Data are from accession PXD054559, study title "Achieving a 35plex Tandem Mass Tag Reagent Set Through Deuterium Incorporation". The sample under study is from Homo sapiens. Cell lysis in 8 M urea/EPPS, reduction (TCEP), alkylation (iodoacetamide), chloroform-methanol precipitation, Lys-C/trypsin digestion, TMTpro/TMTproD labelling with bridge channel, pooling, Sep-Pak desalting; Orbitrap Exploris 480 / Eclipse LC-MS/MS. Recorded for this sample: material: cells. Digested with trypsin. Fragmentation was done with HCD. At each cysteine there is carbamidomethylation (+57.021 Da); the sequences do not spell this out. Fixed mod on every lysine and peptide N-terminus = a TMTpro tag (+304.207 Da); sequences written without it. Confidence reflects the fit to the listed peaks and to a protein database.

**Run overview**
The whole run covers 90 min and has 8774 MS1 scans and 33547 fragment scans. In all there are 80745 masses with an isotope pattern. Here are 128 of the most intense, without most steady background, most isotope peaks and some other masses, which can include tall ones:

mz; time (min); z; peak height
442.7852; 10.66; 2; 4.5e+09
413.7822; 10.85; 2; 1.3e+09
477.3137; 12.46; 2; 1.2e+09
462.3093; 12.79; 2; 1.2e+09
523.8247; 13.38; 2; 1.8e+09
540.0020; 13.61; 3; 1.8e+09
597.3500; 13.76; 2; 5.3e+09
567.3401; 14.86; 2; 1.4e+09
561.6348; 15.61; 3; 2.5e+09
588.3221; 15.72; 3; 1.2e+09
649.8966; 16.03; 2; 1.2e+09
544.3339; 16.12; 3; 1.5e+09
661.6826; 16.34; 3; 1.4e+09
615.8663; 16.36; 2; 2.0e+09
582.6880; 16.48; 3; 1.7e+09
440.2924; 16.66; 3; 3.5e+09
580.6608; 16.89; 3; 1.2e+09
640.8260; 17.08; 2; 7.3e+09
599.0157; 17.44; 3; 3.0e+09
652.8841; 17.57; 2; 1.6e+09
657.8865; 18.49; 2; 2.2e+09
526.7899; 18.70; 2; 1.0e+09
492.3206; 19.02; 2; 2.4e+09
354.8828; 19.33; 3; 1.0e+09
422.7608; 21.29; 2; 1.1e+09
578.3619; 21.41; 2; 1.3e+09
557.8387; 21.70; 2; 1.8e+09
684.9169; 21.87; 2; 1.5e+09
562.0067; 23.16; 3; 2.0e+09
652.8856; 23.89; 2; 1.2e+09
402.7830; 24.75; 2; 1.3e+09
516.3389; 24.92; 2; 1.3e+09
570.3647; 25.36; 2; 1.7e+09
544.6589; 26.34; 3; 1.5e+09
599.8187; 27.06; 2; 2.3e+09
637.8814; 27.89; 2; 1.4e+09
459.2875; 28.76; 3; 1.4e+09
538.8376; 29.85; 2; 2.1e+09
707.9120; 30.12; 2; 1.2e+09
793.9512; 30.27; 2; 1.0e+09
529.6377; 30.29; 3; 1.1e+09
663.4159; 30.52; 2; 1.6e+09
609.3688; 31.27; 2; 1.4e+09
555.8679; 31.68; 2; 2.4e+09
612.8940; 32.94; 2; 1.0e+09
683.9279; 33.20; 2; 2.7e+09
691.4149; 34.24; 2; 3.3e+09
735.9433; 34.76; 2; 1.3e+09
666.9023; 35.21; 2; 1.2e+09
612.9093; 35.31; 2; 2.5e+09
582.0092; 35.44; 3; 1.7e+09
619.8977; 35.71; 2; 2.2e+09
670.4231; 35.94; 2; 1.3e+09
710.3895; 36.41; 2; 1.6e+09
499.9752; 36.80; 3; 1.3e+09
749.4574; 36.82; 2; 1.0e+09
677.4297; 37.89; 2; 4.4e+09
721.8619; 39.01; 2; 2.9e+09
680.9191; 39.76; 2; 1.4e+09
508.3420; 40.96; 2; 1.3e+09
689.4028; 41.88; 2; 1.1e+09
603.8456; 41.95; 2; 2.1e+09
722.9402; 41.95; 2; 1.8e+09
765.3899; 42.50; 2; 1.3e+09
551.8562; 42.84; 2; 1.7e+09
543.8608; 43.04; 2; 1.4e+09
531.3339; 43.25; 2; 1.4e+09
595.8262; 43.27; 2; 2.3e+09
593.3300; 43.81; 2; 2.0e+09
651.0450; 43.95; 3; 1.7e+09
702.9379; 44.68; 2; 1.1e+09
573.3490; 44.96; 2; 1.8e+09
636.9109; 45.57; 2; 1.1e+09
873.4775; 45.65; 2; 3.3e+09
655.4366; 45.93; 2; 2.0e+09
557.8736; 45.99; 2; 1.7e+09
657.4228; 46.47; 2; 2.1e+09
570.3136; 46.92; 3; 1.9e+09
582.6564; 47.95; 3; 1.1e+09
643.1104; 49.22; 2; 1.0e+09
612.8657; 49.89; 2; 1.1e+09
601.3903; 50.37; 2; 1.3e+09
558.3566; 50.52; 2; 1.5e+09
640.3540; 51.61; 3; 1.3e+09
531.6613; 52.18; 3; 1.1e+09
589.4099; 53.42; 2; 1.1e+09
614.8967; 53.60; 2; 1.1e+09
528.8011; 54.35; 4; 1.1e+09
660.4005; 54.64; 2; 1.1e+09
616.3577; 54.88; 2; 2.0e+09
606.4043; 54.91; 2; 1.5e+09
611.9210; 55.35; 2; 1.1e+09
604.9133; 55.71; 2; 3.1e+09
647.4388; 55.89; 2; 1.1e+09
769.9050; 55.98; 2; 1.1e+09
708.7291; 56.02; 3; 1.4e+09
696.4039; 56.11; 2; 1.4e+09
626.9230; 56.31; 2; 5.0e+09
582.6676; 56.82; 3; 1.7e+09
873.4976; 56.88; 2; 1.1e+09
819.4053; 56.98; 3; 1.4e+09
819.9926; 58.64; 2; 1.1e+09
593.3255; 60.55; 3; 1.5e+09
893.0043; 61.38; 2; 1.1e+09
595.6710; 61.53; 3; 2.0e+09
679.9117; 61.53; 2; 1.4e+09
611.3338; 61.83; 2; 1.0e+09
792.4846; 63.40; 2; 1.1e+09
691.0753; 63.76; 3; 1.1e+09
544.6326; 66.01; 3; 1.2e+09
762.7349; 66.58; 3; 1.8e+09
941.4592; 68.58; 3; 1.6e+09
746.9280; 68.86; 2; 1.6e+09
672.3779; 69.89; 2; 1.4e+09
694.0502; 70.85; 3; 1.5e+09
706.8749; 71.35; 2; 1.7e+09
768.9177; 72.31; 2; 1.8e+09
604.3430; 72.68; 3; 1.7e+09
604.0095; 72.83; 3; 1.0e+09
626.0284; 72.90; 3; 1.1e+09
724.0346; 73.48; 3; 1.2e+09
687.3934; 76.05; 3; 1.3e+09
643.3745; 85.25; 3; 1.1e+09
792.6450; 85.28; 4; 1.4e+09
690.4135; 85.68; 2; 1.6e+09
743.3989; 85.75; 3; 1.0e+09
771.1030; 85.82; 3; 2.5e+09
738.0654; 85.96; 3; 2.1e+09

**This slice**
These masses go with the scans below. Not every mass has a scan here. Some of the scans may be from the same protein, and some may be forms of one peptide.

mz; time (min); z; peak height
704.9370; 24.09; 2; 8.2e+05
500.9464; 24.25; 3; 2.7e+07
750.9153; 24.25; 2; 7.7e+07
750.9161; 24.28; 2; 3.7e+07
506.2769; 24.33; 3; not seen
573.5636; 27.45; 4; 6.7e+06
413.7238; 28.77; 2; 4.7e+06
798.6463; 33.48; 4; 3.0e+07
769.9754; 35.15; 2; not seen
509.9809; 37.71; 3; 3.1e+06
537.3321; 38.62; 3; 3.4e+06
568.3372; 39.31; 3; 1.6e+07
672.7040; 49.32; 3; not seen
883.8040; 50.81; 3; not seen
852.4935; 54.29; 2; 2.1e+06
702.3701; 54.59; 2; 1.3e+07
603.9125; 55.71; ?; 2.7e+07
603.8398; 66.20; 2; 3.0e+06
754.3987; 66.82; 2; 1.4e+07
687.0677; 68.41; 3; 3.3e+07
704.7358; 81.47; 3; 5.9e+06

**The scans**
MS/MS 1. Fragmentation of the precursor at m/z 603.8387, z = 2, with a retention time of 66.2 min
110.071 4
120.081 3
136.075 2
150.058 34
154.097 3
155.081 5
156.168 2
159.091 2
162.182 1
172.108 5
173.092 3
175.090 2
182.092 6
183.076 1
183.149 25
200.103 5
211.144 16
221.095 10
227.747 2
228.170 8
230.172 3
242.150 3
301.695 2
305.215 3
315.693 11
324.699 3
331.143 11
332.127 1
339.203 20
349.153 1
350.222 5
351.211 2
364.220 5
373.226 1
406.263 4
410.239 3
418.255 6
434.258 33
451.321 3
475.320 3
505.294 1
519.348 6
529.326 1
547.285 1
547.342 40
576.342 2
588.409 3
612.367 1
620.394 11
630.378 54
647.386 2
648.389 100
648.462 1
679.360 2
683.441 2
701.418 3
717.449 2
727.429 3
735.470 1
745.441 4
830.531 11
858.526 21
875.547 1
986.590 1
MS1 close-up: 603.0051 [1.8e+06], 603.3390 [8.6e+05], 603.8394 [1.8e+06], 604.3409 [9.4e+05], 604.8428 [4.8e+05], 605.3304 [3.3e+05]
Rank 1: ELTPLQAM
Estimated confidence: high, 99%
Source protein: WW domain-binding protein 11 (WBP11, Q9Y2W2)
Interpreted peaks:
y1	150.06
int. QA-CO	172.11
int. PL-CO	183.15
int. QA	200.10
int. PL	211.14
y2	221.10
int. LQ	242.15
whole tag	305.22
y3-H2O	331.14
y3-NH3	332.13
int. PLQ	339.20
y3	349.15
a1	406.26
int. PLQA	410.24
b1	434.26
a2	519.35
b2-H2O	529.33
b2	547.34
a3	620.39
b3-H2O	630.38
b3	648.39
a4	717.45
b4-H2O	727.43
b4	745.44
a5	830.53
b5	858.53
b6	986.59

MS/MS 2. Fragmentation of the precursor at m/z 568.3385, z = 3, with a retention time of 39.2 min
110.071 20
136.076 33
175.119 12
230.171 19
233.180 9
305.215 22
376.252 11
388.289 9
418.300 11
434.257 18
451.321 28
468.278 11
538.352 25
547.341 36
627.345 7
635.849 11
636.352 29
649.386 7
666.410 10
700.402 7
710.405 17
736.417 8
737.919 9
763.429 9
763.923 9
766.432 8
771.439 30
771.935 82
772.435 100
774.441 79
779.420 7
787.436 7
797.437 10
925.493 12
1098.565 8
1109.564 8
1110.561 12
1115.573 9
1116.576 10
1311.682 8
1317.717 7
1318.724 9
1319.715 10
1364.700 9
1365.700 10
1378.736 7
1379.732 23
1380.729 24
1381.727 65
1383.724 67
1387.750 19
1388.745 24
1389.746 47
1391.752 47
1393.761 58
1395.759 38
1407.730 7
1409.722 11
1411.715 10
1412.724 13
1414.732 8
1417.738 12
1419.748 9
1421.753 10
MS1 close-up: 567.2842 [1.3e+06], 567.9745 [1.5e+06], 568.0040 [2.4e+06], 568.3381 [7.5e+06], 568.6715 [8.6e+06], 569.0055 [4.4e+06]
Rank 1: unidentified

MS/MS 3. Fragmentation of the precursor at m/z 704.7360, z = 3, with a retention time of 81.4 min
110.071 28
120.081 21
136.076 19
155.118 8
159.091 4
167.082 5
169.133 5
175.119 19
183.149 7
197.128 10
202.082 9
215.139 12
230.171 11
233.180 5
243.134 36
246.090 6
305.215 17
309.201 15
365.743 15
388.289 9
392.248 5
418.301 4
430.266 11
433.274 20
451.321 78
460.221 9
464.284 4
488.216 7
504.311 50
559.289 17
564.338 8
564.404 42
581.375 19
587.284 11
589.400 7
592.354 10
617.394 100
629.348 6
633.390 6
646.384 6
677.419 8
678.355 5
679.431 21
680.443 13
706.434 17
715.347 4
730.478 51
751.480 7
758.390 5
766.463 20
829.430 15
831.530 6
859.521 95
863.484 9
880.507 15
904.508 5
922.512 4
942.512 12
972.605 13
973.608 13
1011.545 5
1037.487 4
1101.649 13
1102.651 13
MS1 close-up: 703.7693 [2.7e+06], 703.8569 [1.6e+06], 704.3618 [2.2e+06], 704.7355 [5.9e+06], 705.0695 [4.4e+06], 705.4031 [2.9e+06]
Rank 1: QALLELEMNSDLK
Estimated confidence: high, 99%
Source protein: Small ribosomal subunit protein eS7 (RPS7, P62081)
Interpreted peaks:
int. NS	202.08
int. LE-CO	215.14
int. LE	243.13
int. MN	246.09
whole tag	305.22
b1	433.27
y1	451.32
int. LEMN	488.22
b2	504.31
y2	564.40
a3	589.40
b3	617.39
y3	679.43
b4	730.48
y4	766.46
a5	831.53
b5	859.52
y5-NH3	863.48
y5	880.51
b6	972.61
b6 isotope	973.61
y6	1011.55
b7	1101.65
b7 isotope	1102.65

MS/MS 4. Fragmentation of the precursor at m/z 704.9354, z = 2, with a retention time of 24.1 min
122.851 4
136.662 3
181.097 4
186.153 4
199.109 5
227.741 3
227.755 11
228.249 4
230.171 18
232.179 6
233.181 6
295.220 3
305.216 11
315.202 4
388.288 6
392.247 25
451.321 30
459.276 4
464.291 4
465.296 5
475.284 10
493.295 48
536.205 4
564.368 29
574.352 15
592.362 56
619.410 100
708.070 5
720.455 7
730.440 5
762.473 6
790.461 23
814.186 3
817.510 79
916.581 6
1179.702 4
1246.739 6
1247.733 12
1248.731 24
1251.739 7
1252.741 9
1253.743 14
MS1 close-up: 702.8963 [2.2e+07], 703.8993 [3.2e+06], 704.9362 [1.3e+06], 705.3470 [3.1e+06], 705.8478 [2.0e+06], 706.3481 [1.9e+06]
Rank 1: STVPTPAK
Estimated confidence: high, 99%
Source protein: Neuroepithelial cell-transforming gene 1 protein (NET1, Q7Z628)
Interpreted peaks:
int. PT-H2O	181.10
int. PT	199.11
whole tag	305.22
b1	392.25
y1	451.32
a2	465.30
b2-H2O	475.28
b2	493.30
a3	564.37
b3-H2O	574.35
b3	592.36
y3	619.41
y4	720.46
a5	762.47
b5	790.46
y5	817.51
y6	916.58

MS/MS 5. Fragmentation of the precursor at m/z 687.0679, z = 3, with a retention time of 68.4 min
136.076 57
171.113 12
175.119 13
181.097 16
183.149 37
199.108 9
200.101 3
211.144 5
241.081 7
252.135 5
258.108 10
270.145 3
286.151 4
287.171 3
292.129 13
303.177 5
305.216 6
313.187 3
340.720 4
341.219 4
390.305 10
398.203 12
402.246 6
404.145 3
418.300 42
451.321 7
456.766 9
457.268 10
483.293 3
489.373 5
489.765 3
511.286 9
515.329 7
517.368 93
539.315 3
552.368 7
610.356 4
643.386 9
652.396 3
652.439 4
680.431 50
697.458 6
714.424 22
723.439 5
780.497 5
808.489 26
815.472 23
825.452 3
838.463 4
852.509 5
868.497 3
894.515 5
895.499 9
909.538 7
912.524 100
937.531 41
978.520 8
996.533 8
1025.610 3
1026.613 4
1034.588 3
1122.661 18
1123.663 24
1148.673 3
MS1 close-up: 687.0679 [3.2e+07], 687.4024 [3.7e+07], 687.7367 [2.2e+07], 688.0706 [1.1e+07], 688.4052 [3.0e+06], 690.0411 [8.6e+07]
Rank 1: LVYQEPIPTAQLVQR
Estimated confidence: high, 99%
Source protein: Proteasome subunit alpha type-2 (PSMA2, P25787)
Interpreted peaks:
immonium Y	136.08
int. PT-CO	171.11
y1	175.12
int. PT-H2O	181.10
int. PI-CO	183.15
int. PT	199.11
int. AQ	200.10
int. PI	211.14
int. PTA-H2O	252.14
int. QE	258.11
int. PTA	270.15
y2-NH3	286.15
int. YQ	292.13
y2	303.18
whole tag	305.22
int. AQL	313.19
int. QLV	341.22
a1	390.31
int. PTAQ	398.20
y3	402.25
b1	418.30
y8++	456.77
y8++ isotope	457.27
a2	489.37
int. PTAQL	511.29
y4	515.33
b2	517.37
int. PTAQLV	610.36
y5	643.39
a3	652.44
b3	680.43
y6	714.42
a4	780.50
b4	808.49
y7	815.47
y8-H2O	894.52
y8-NH3	895.50
a5	909.54
y8	912.52
b5	937.53
y9	1025.61
b6	1034.59
y10	1122.66
y10 isotope	1123.66

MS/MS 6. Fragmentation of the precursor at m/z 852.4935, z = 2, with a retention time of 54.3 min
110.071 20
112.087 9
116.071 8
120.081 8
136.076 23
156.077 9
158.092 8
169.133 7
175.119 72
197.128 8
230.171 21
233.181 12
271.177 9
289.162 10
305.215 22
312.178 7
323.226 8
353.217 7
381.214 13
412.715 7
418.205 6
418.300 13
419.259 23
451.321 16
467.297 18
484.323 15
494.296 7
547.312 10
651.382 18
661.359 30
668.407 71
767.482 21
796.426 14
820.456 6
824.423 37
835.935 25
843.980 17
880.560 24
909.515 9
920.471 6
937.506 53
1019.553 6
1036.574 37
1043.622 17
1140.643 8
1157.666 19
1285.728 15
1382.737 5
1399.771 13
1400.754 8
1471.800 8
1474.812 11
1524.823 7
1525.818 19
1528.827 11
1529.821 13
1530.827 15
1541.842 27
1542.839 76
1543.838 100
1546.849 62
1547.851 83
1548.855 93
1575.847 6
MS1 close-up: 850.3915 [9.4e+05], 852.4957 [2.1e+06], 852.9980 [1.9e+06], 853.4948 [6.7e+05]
Rank 1: NQNYLVPSPVLR
Estimated confidence: high, 99%
Source protein: Zinc finger protein 639 (ZNF639, Q9UID6)
Interpreted peaks:
immonium R-NH3	112.09
immonium Y	136.08
y1-NH3	158.09
int. VP-CO	169.13
y1	175.12
int. VP	197.13
y2-NH3	271.18
whole tag	305.22
int. VPSP	381.21
b1	419.26
y4-NH3	467.30
y4	484.32
int. PSPVL	494.30
b2	547.31
y6-NH3	651.38
b3	661.36
y6	668.41
y7	767.48
a4	796.43
b4	824.42
precursor-NH3++	843.98
y8	880.56
a5	909.52
b5-NH3	920.47
b5	937.51
b6-NH3	1019.55
b6	1036.57
y9	1043.62
y10-NH3	1140.64
y10	1157.67
y11	1285.73

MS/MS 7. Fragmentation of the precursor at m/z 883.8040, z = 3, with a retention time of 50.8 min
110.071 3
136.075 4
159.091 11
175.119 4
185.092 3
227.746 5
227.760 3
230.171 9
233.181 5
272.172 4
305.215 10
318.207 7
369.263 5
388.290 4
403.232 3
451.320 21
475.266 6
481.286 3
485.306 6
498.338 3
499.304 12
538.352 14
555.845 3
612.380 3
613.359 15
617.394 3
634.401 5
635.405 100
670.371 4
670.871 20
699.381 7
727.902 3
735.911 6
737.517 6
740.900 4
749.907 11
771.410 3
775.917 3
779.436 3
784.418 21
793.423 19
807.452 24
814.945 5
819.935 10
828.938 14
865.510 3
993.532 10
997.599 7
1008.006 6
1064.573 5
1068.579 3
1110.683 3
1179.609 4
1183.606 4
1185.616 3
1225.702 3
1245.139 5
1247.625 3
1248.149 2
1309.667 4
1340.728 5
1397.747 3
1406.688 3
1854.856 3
Rank 1: KMEIDDGTSAWGDPSK
Estimated confidence: high, 99%
Source protein: Trinucleotide repeat-containing gene 6A protein (TNRC6A, Q8NDV7)
Interpreted peaks:
immonium W	159.09
int. PS	185.09
whole tag	305.22
y3++	318.21
b1++	369.26
y1	451.32
b3++	499.30
y2	538.35
b4++	555.85
b5++	613.36
y3-H2O	617.39
y3	635.41
b6++	670.87
b7++	699.38
b1	737.52
b8-H2O++	740.90
b8++	749.91
b9-H2O++	784.42
b9++	793.42
y5	807.45
b10-H2O++	819.94
b10++	828.94
y6	993.53
b3	997.60
b13++	1008.01
y7	1064.57
b4	1110.68
b5	1225.70
y10	1309.67
b6	1340.73
b7	1397.75
y11-H2O	1406.69

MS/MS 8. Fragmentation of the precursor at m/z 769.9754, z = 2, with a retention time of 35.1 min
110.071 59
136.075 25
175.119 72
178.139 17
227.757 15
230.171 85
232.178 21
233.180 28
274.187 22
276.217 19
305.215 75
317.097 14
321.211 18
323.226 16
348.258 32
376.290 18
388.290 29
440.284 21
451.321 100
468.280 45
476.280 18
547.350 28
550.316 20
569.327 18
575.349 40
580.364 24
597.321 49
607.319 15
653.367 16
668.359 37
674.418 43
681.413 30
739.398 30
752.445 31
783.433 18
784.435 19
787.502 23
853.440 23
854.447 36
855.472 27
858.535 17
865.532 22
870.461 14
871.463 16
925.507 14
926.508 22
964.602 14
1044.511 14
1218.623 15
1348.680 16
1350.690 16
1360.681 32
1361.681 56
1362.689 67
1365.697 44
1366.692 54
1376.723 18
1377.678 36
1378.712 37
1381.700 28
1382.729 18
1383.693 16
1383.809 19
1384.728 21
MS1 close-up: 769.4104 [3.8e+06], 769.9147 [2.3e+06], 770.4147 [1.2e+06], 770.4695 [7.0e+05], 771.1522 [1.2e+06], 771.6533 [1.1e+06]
Rank 1: NGVVLATEK
Estimated confidence: high, 99%
Source protein: Proteasome subunit alpha type-2 (PSMA2, P25787)
Interpreted peaks:
whole tag	305.22
y1	451.32
b2	476.28
a3	547.35
b3	575.35
y2	580.36
b4	674.42
y3	681.41
y4	752.45
b5	787.50
b6	858.54
y5	865.53
y6	964.60

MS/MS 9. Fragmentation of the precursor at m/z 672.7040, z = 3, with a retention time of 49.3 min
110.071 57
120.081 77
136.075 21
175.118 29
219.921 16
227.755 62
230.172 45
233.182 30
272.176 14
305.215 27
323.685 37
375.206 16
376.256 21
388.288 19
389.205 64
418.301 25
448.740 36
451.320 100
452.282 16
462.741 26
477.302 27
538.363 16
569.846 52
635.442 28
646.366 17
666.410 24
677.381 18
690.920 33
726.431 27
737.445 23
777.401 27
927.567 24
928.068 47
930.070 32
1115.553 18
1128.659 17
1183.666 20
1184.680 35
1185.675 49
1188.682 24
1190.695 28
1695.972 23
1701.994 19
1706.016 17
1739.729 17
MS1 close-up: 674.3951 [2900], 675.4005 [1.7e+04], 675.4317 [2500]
Rank 1: FHGMFLQNASQK
Estimated confidence: high, 99%
Source protein: TAF5-like RNA polymerase II p300/CBP-associated factor-associated factor 65 kDa subunit 5L (TAF5L, O75529)
Interpreted peaks:
immonium H	110.07
immonium F	120.08
whole tag	305.22
b3++	323.69
b4++	389.21
y1	451.32
b1	452.28
b5++	462.74
b3	646.37
y3	666.41
y4	737.45
b4	777.40

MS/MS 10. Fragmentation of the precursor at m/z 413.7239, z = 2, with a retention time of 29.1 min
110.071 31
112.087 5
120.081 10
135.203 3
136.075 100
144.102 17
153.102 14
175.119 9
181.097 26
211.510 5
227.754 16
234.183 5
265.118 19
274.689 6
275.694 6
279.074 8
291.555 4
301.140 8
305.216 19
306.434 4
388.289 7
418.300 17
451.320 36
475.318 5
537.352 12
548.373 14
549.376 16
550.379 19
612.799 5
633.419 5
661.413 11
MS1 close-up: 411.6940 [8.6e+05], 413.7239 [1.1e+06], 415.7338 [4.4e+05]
Rank 1: unknown

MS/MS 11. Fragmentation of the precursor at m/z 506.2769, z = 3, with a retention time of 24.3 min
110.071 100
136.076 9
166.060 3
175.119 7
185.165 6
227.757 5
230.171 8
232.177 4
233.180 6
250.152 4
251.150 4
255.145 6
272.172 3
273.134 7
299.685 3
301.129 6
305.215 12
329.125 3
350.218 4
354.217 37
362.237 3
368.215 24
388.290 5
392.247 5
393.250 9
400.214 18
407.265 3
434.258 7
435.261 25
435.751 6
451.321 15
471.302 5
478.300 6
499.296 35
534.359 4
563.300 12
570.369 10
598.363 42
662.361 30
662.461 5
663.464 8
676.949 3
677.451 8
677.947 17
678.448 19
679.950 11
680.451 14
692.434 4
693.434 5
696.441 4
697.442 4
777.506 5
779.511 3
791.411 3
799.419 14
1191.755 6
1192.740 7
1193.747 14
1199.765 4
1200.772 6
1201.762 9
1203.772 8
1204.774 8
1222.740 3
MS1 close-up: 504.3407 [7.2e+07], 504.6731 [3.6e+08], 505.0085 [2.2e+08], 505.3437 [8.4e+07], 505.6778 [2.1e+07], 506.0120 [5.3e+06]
Rank 1: EEVEQM[Oxidation]K
Estimated confidence: high, 98%
Source protein: Hsp70-binding protein 1 (HSPBP1, Q9NZL4)
Interpreted peaks:
y2++	299.69
whole tag	305.22
b1	434.26
y1	451.32
y2-CH4SO	534.36
b2	563.30
y2	598.36
b4	791.41

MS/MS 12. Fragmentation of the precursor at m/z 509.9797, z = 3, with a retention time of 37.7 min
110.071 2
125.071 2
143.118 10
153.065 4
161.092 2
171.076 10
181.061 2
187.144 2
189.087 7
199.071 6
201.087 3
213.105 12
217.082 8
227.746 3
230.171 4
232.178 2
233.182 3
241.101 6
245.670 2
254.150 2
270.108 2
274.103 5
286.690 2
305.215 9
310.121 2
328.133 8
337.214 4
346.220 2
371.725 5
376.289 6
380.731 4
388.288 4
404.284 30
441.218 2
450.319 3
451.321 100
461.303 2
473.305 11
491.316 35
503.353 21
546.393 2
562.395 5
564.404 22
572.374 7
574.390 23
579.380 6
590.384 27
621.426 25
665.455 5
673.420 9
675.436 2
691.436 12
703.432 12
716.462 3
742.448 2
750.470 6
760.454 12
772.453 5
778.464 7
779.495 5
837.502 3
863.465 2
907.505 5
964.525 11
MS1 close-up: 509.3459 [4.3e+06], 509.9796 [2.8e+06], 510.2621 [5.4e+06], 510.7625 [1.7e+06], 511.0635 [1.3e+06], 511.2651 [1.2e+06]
Rank 1: VSVTSEGIK
Estimated confidence: high, 99%
Source protein: Protein AMN1 homolog (AMN1, Q8IY45)
Interpreted peaks:
int. TS-CO	161.09
int. TS-H2O	171.08
int. TS	189.09
int. SE-H2O	199.07
int. SE	217.08
int. SEG	274.10
whole tag	305.22
a1	376.29
b1	404.28
y1	451.32
b2-H2O	473.31
b2	491.32
y2-H2O	546.39
y2	564.40
b3-H2O	572.37
b3	590.38
y3	621.43
b4-H2O	673.42
b4	691.44
y4	750.47
b5-H2O	760.45
b5	778.46
y5	837.50
b6	907.51
b7	964.53

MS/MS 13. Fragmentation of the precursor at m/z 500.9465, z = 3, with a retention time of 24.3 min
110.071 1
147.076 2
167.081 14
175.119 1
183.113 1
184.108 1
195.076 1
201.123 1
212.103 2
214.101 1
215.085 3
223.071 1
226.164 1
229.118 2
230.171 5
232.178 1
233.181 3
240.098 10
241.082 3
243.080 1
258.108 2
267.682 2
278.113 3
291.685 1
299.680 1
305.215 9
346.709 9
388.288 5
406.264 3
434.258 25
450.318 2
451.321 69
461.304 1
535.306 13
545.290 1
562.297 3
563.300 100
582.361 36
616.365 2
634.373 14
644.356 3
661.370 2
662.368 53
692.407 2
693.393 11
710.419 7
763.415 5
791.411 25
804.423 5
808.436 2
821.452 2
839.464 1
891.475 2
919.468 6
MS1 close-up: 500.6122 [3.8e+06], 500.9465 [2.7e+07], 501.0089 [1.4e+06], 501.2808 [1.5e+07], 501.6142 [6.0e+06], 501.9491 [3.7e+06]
Compared with scan 11, the neutral mass is about 15.99 Da lighter. The peaks in common include that scan's b1, b2, b4 and y1. Moved by the same mass, divided by the ion's charge: that scan's y2 to 582.36, y2++ to 291.69.
Rank 1: EEVEQMK
Estimated confidence: high, 99%
Source protein: Hsp70-binding protein 1 (HSPBP1, Q9NZL4)
Interpreted peaks:
int. EV-CO	201.12
y1++	226.16
int. EV	229.12
int. EQ-H2O	240.10
int. EQ	258.11
y2++	291.69
whole tag	305.22
a1	406.26
b1	434.26
y1	451.32
a2	535.31
b2-H2O	545.29
b2	563.30
y2	582.36
a3	634.37
b3-H2O	644.36
b3	662.37
y3-H2O	692.41
y3-NH3	693.39
y3	710.42
a4	763.42
b4	791.41
y4-H2O	821.45
y4	839.46
a5	891.48
b5	919.47

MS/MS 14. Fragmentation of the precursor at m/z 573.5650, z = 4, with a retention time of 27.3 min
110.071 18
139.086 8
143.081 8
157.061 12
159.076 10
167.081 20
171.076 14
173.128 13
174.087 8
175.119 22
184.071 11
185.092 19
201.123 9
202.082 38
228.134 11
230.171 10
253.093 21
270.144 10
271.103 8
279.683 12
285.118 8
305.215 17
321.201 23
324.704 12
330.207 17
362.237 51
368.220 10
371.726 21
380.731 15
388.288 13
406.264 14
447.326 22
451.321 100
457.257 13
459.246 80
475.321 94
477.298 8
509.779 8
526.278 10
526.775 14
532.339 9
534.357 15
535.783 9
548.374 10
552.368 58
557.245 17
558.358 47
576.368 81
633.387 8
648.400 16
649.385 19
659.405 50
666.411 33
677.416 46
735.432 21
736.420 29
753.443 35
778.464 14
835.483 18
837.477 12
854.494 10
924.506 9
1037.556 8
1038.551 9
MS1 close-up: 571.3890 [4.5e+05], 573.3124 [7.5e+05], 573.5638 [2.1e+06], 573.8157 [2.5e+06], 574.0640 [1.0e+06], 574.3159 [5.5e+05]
Rank 1: GLTTTGNSSLNSTSNTK
Estimated confidence: high, 99%
Source protein: Zinc finger RNA-binding protein (ZFR, Q96KR1)
Interpreted peaks:
int. TG	159.08
int. SL-CO	173.13
int. NS-CO	174.09
int. NS-H2O	184.07
int. SL	201.12
int. NS	202.08
int. LN	228.13
whole tag	305.22
y3-H2O++	324.70
b1	362.24
y4-H2O++	368.22
a2	447.33
y1	451.32
b2	475.32
y2-H2O	534.36
a3	548.37
y2	552.37
b3-H2O	558.36
b3	576.37
y3-H2O	648.40
y3-NH3	649.39
b4-H2O	659.41
y3	666.41
b4	677.42
y4-H2O	735.43
y4-NH3	736.42
y4	753.44
b5	778.46
b6	835.48
y5	854.49
y7-H2O	1037.56
y7-H2O isotope	1038.55

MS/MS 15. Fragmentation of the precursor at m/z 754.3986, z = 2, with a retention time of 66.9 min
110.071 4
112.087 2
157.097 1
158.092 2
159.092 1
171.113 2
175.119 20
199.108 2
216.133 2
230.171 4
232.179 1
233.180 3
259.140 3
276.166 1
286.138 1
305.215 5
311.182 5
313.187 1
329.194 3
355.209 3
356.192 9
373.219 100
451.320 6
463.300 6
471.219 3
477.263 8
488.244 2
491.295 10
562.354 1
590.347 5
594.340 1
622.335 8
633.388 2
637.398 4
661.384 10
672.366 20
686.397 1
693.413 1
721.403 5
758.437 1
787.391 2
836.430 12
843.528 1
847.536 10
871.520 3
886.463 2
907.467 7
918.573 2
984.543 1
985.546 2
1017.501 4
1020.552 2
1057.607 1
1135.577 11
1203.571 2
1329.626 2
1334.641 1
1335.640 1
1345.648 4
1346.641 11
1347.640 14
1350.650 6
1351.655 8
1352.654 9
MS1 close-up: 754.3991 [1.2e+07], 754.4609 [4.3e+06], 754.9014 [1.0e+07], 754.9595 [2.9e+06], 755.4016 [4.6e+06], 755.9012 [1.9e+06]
Rank 1: WMVDAIDPTR
Estimated confidence: high, 99%
Source protein: Outer mitochondrial transmembrane helix translocase (ATAD1, Q8NBU5)
Interpreted peaks:
immonium R-NH3	112.09
y1-NH3	158.09
immonium W	159.09
int. PT-CO	171.11
y1	175.12
int. PT	199.11
y2-NH3	259.14
y2	276.17
int. VDA	286.14
whole tag	305.22
y3-H2O	355.21
y3-NH3	356.19
y3	373.22
a1	463.30
y4-NH3	471.22
y4	488.24
b1	491.30
a2	594.34
b2	622.34
y6	672.37
a3	693.41
b3	721.40
y7	787.39
b4	836.43
y8	886.46
b5	907.47
y9	1017.50
b6	1020.55
b7	1135.58
Probably co-isolated: GDLAPLWK (2+), giving y1 451.32, b2 477.26, b3 590.35, y2 637.40, b4 661.38, b5 758.44, y4 847.54, b6 871.52, y5 918.57

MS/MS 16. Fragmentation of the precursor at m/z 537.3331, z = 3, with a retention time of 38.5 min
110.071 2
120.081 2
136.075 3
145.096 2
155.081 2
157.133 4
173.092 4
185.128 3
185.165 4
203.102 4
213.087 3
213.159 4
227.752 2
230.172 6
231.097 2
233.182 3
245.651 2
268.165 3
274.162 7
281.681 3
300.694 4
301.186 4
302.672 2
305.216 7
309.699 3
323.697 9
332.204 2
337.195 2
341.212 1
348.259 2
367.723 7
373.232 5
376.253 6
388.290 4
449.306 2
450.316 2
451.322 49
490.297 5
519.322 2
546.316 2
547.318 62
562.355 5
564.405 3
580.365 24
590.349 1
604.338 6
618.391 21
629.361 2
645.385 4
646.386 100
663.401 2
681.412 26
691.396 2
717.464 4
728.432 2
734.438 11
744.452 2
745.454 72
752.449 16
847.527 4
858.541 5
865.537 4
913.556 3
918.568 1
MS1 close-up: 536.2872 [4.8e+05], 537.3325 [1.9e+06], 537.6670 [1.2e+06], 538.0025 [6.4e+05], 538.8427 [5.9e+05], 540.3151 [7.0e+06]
Against scan 8, this peptide measures about 71.04 Da heavier. Shared peaks include scan 8's y1, y2, y3, y4 and y5. Moved by the same mass: scan 8's b2 to 547.32 (b3 here), b3 to 646.39 (b4 here), b4 to 745.45 (b5 here), b5 to 858.54 (b6 here).
Rank 1: ANGVVLATEK
Estimated confidence: high, 99%
Source protein: Proteasome subunit alpha type-2 (PSMA2, P25787)
Interpreted peaks:
int. AT-CO	145.10
int. AT-H2O	155.08
int. LA-CO	157.13
int. AT	173.09
int. LA	185.13
int. VL-CO	185.17
int. TE-CO	203.10
int. TE-H2O	213.09
int. VL	213.16
int. TE	231.10
y2-H2O++	281.68
whole tag	305.22
y3-H2O++	332.20
y3++	341.21
a1	348.26
y4-H2O++	367.72
b1	376.25
y1	451.32
b2	490.30
a3	519.32
b3	547.32
y2-H2O	562.36
y2	580.37
a4	618.39
b4-NH3	629.36
b4	646.39
y3-H2O	663.40
y3	681.41
a5	717.46
b5-NH3	728.43
y4-H2O	734.44
b5	745.45
y4	752.45
y5-H2O	847.53
b6	858.54
y5	865.54

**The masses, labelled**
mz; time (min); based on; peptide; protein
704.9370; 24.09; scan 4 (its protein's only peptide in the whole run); STVPTPAK; NET1 (rests on one peptide)
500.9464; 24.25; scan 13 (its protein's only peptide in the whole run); EEVEQMK; HSPBP1 (rests on one peptide)
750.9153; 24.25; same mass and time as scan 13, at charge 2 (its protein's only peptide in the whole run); EEVEQMK; HSPBP1 (rests on one peptide)
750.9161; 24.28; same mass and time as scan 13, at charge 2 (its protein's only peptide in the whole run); EEVEQMK; HSPBP1 (rests on one peptide)
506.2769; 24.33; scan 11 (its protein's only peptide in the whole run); EEVEQM[Oxidation]K; HSPBP1 (rests on one peptide)
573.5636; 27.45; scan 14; GLTTTGNSSLNSTSNTK; ZFR
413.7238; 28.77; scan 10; unlabelled; -
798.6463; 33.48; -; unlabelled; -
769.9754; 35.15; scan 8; NGVVLATEK; PSMA2
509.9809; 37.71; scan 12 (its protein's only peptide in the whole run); VSVTSEGIK; AMN1 (rests on one peptide)
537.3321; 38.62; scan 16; ANGVVLATEK; PSMA2
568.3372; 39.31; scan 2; unlabelled; -
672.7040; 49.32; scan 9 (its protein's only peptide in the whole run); FHGMFLQNASQK; TAF5L (rests on one peptide)
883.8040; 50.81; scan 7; KMEIDDGTSAWGDPSK; TNRC6A
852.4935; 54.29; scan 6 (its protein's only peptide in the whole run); NQNYLVPSPVLR; ZNF639 (rests on one peptide)
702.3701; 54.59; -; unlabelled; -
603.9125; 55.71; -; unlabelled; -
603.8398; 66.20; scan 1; ELTPLQAM; WBP11
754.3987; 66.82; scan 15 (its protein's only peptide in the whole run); WMVDAIDPTR; ATAD1 (rests on one peptide)
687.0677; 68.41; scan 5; LVYQEPIPTAQLVQR; PSMA2
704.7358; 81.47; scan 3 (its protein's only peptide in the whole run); QALLELEMNSDLK; RPS7 (rests on one peptide)

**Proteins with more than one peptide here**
- Scans 5, 8 and 16: 3 peptides of Proteasome subunit alpha type-2 (PSMA2, P25787). These scans cover residues 41-50 and 99-113 of its 234 residues.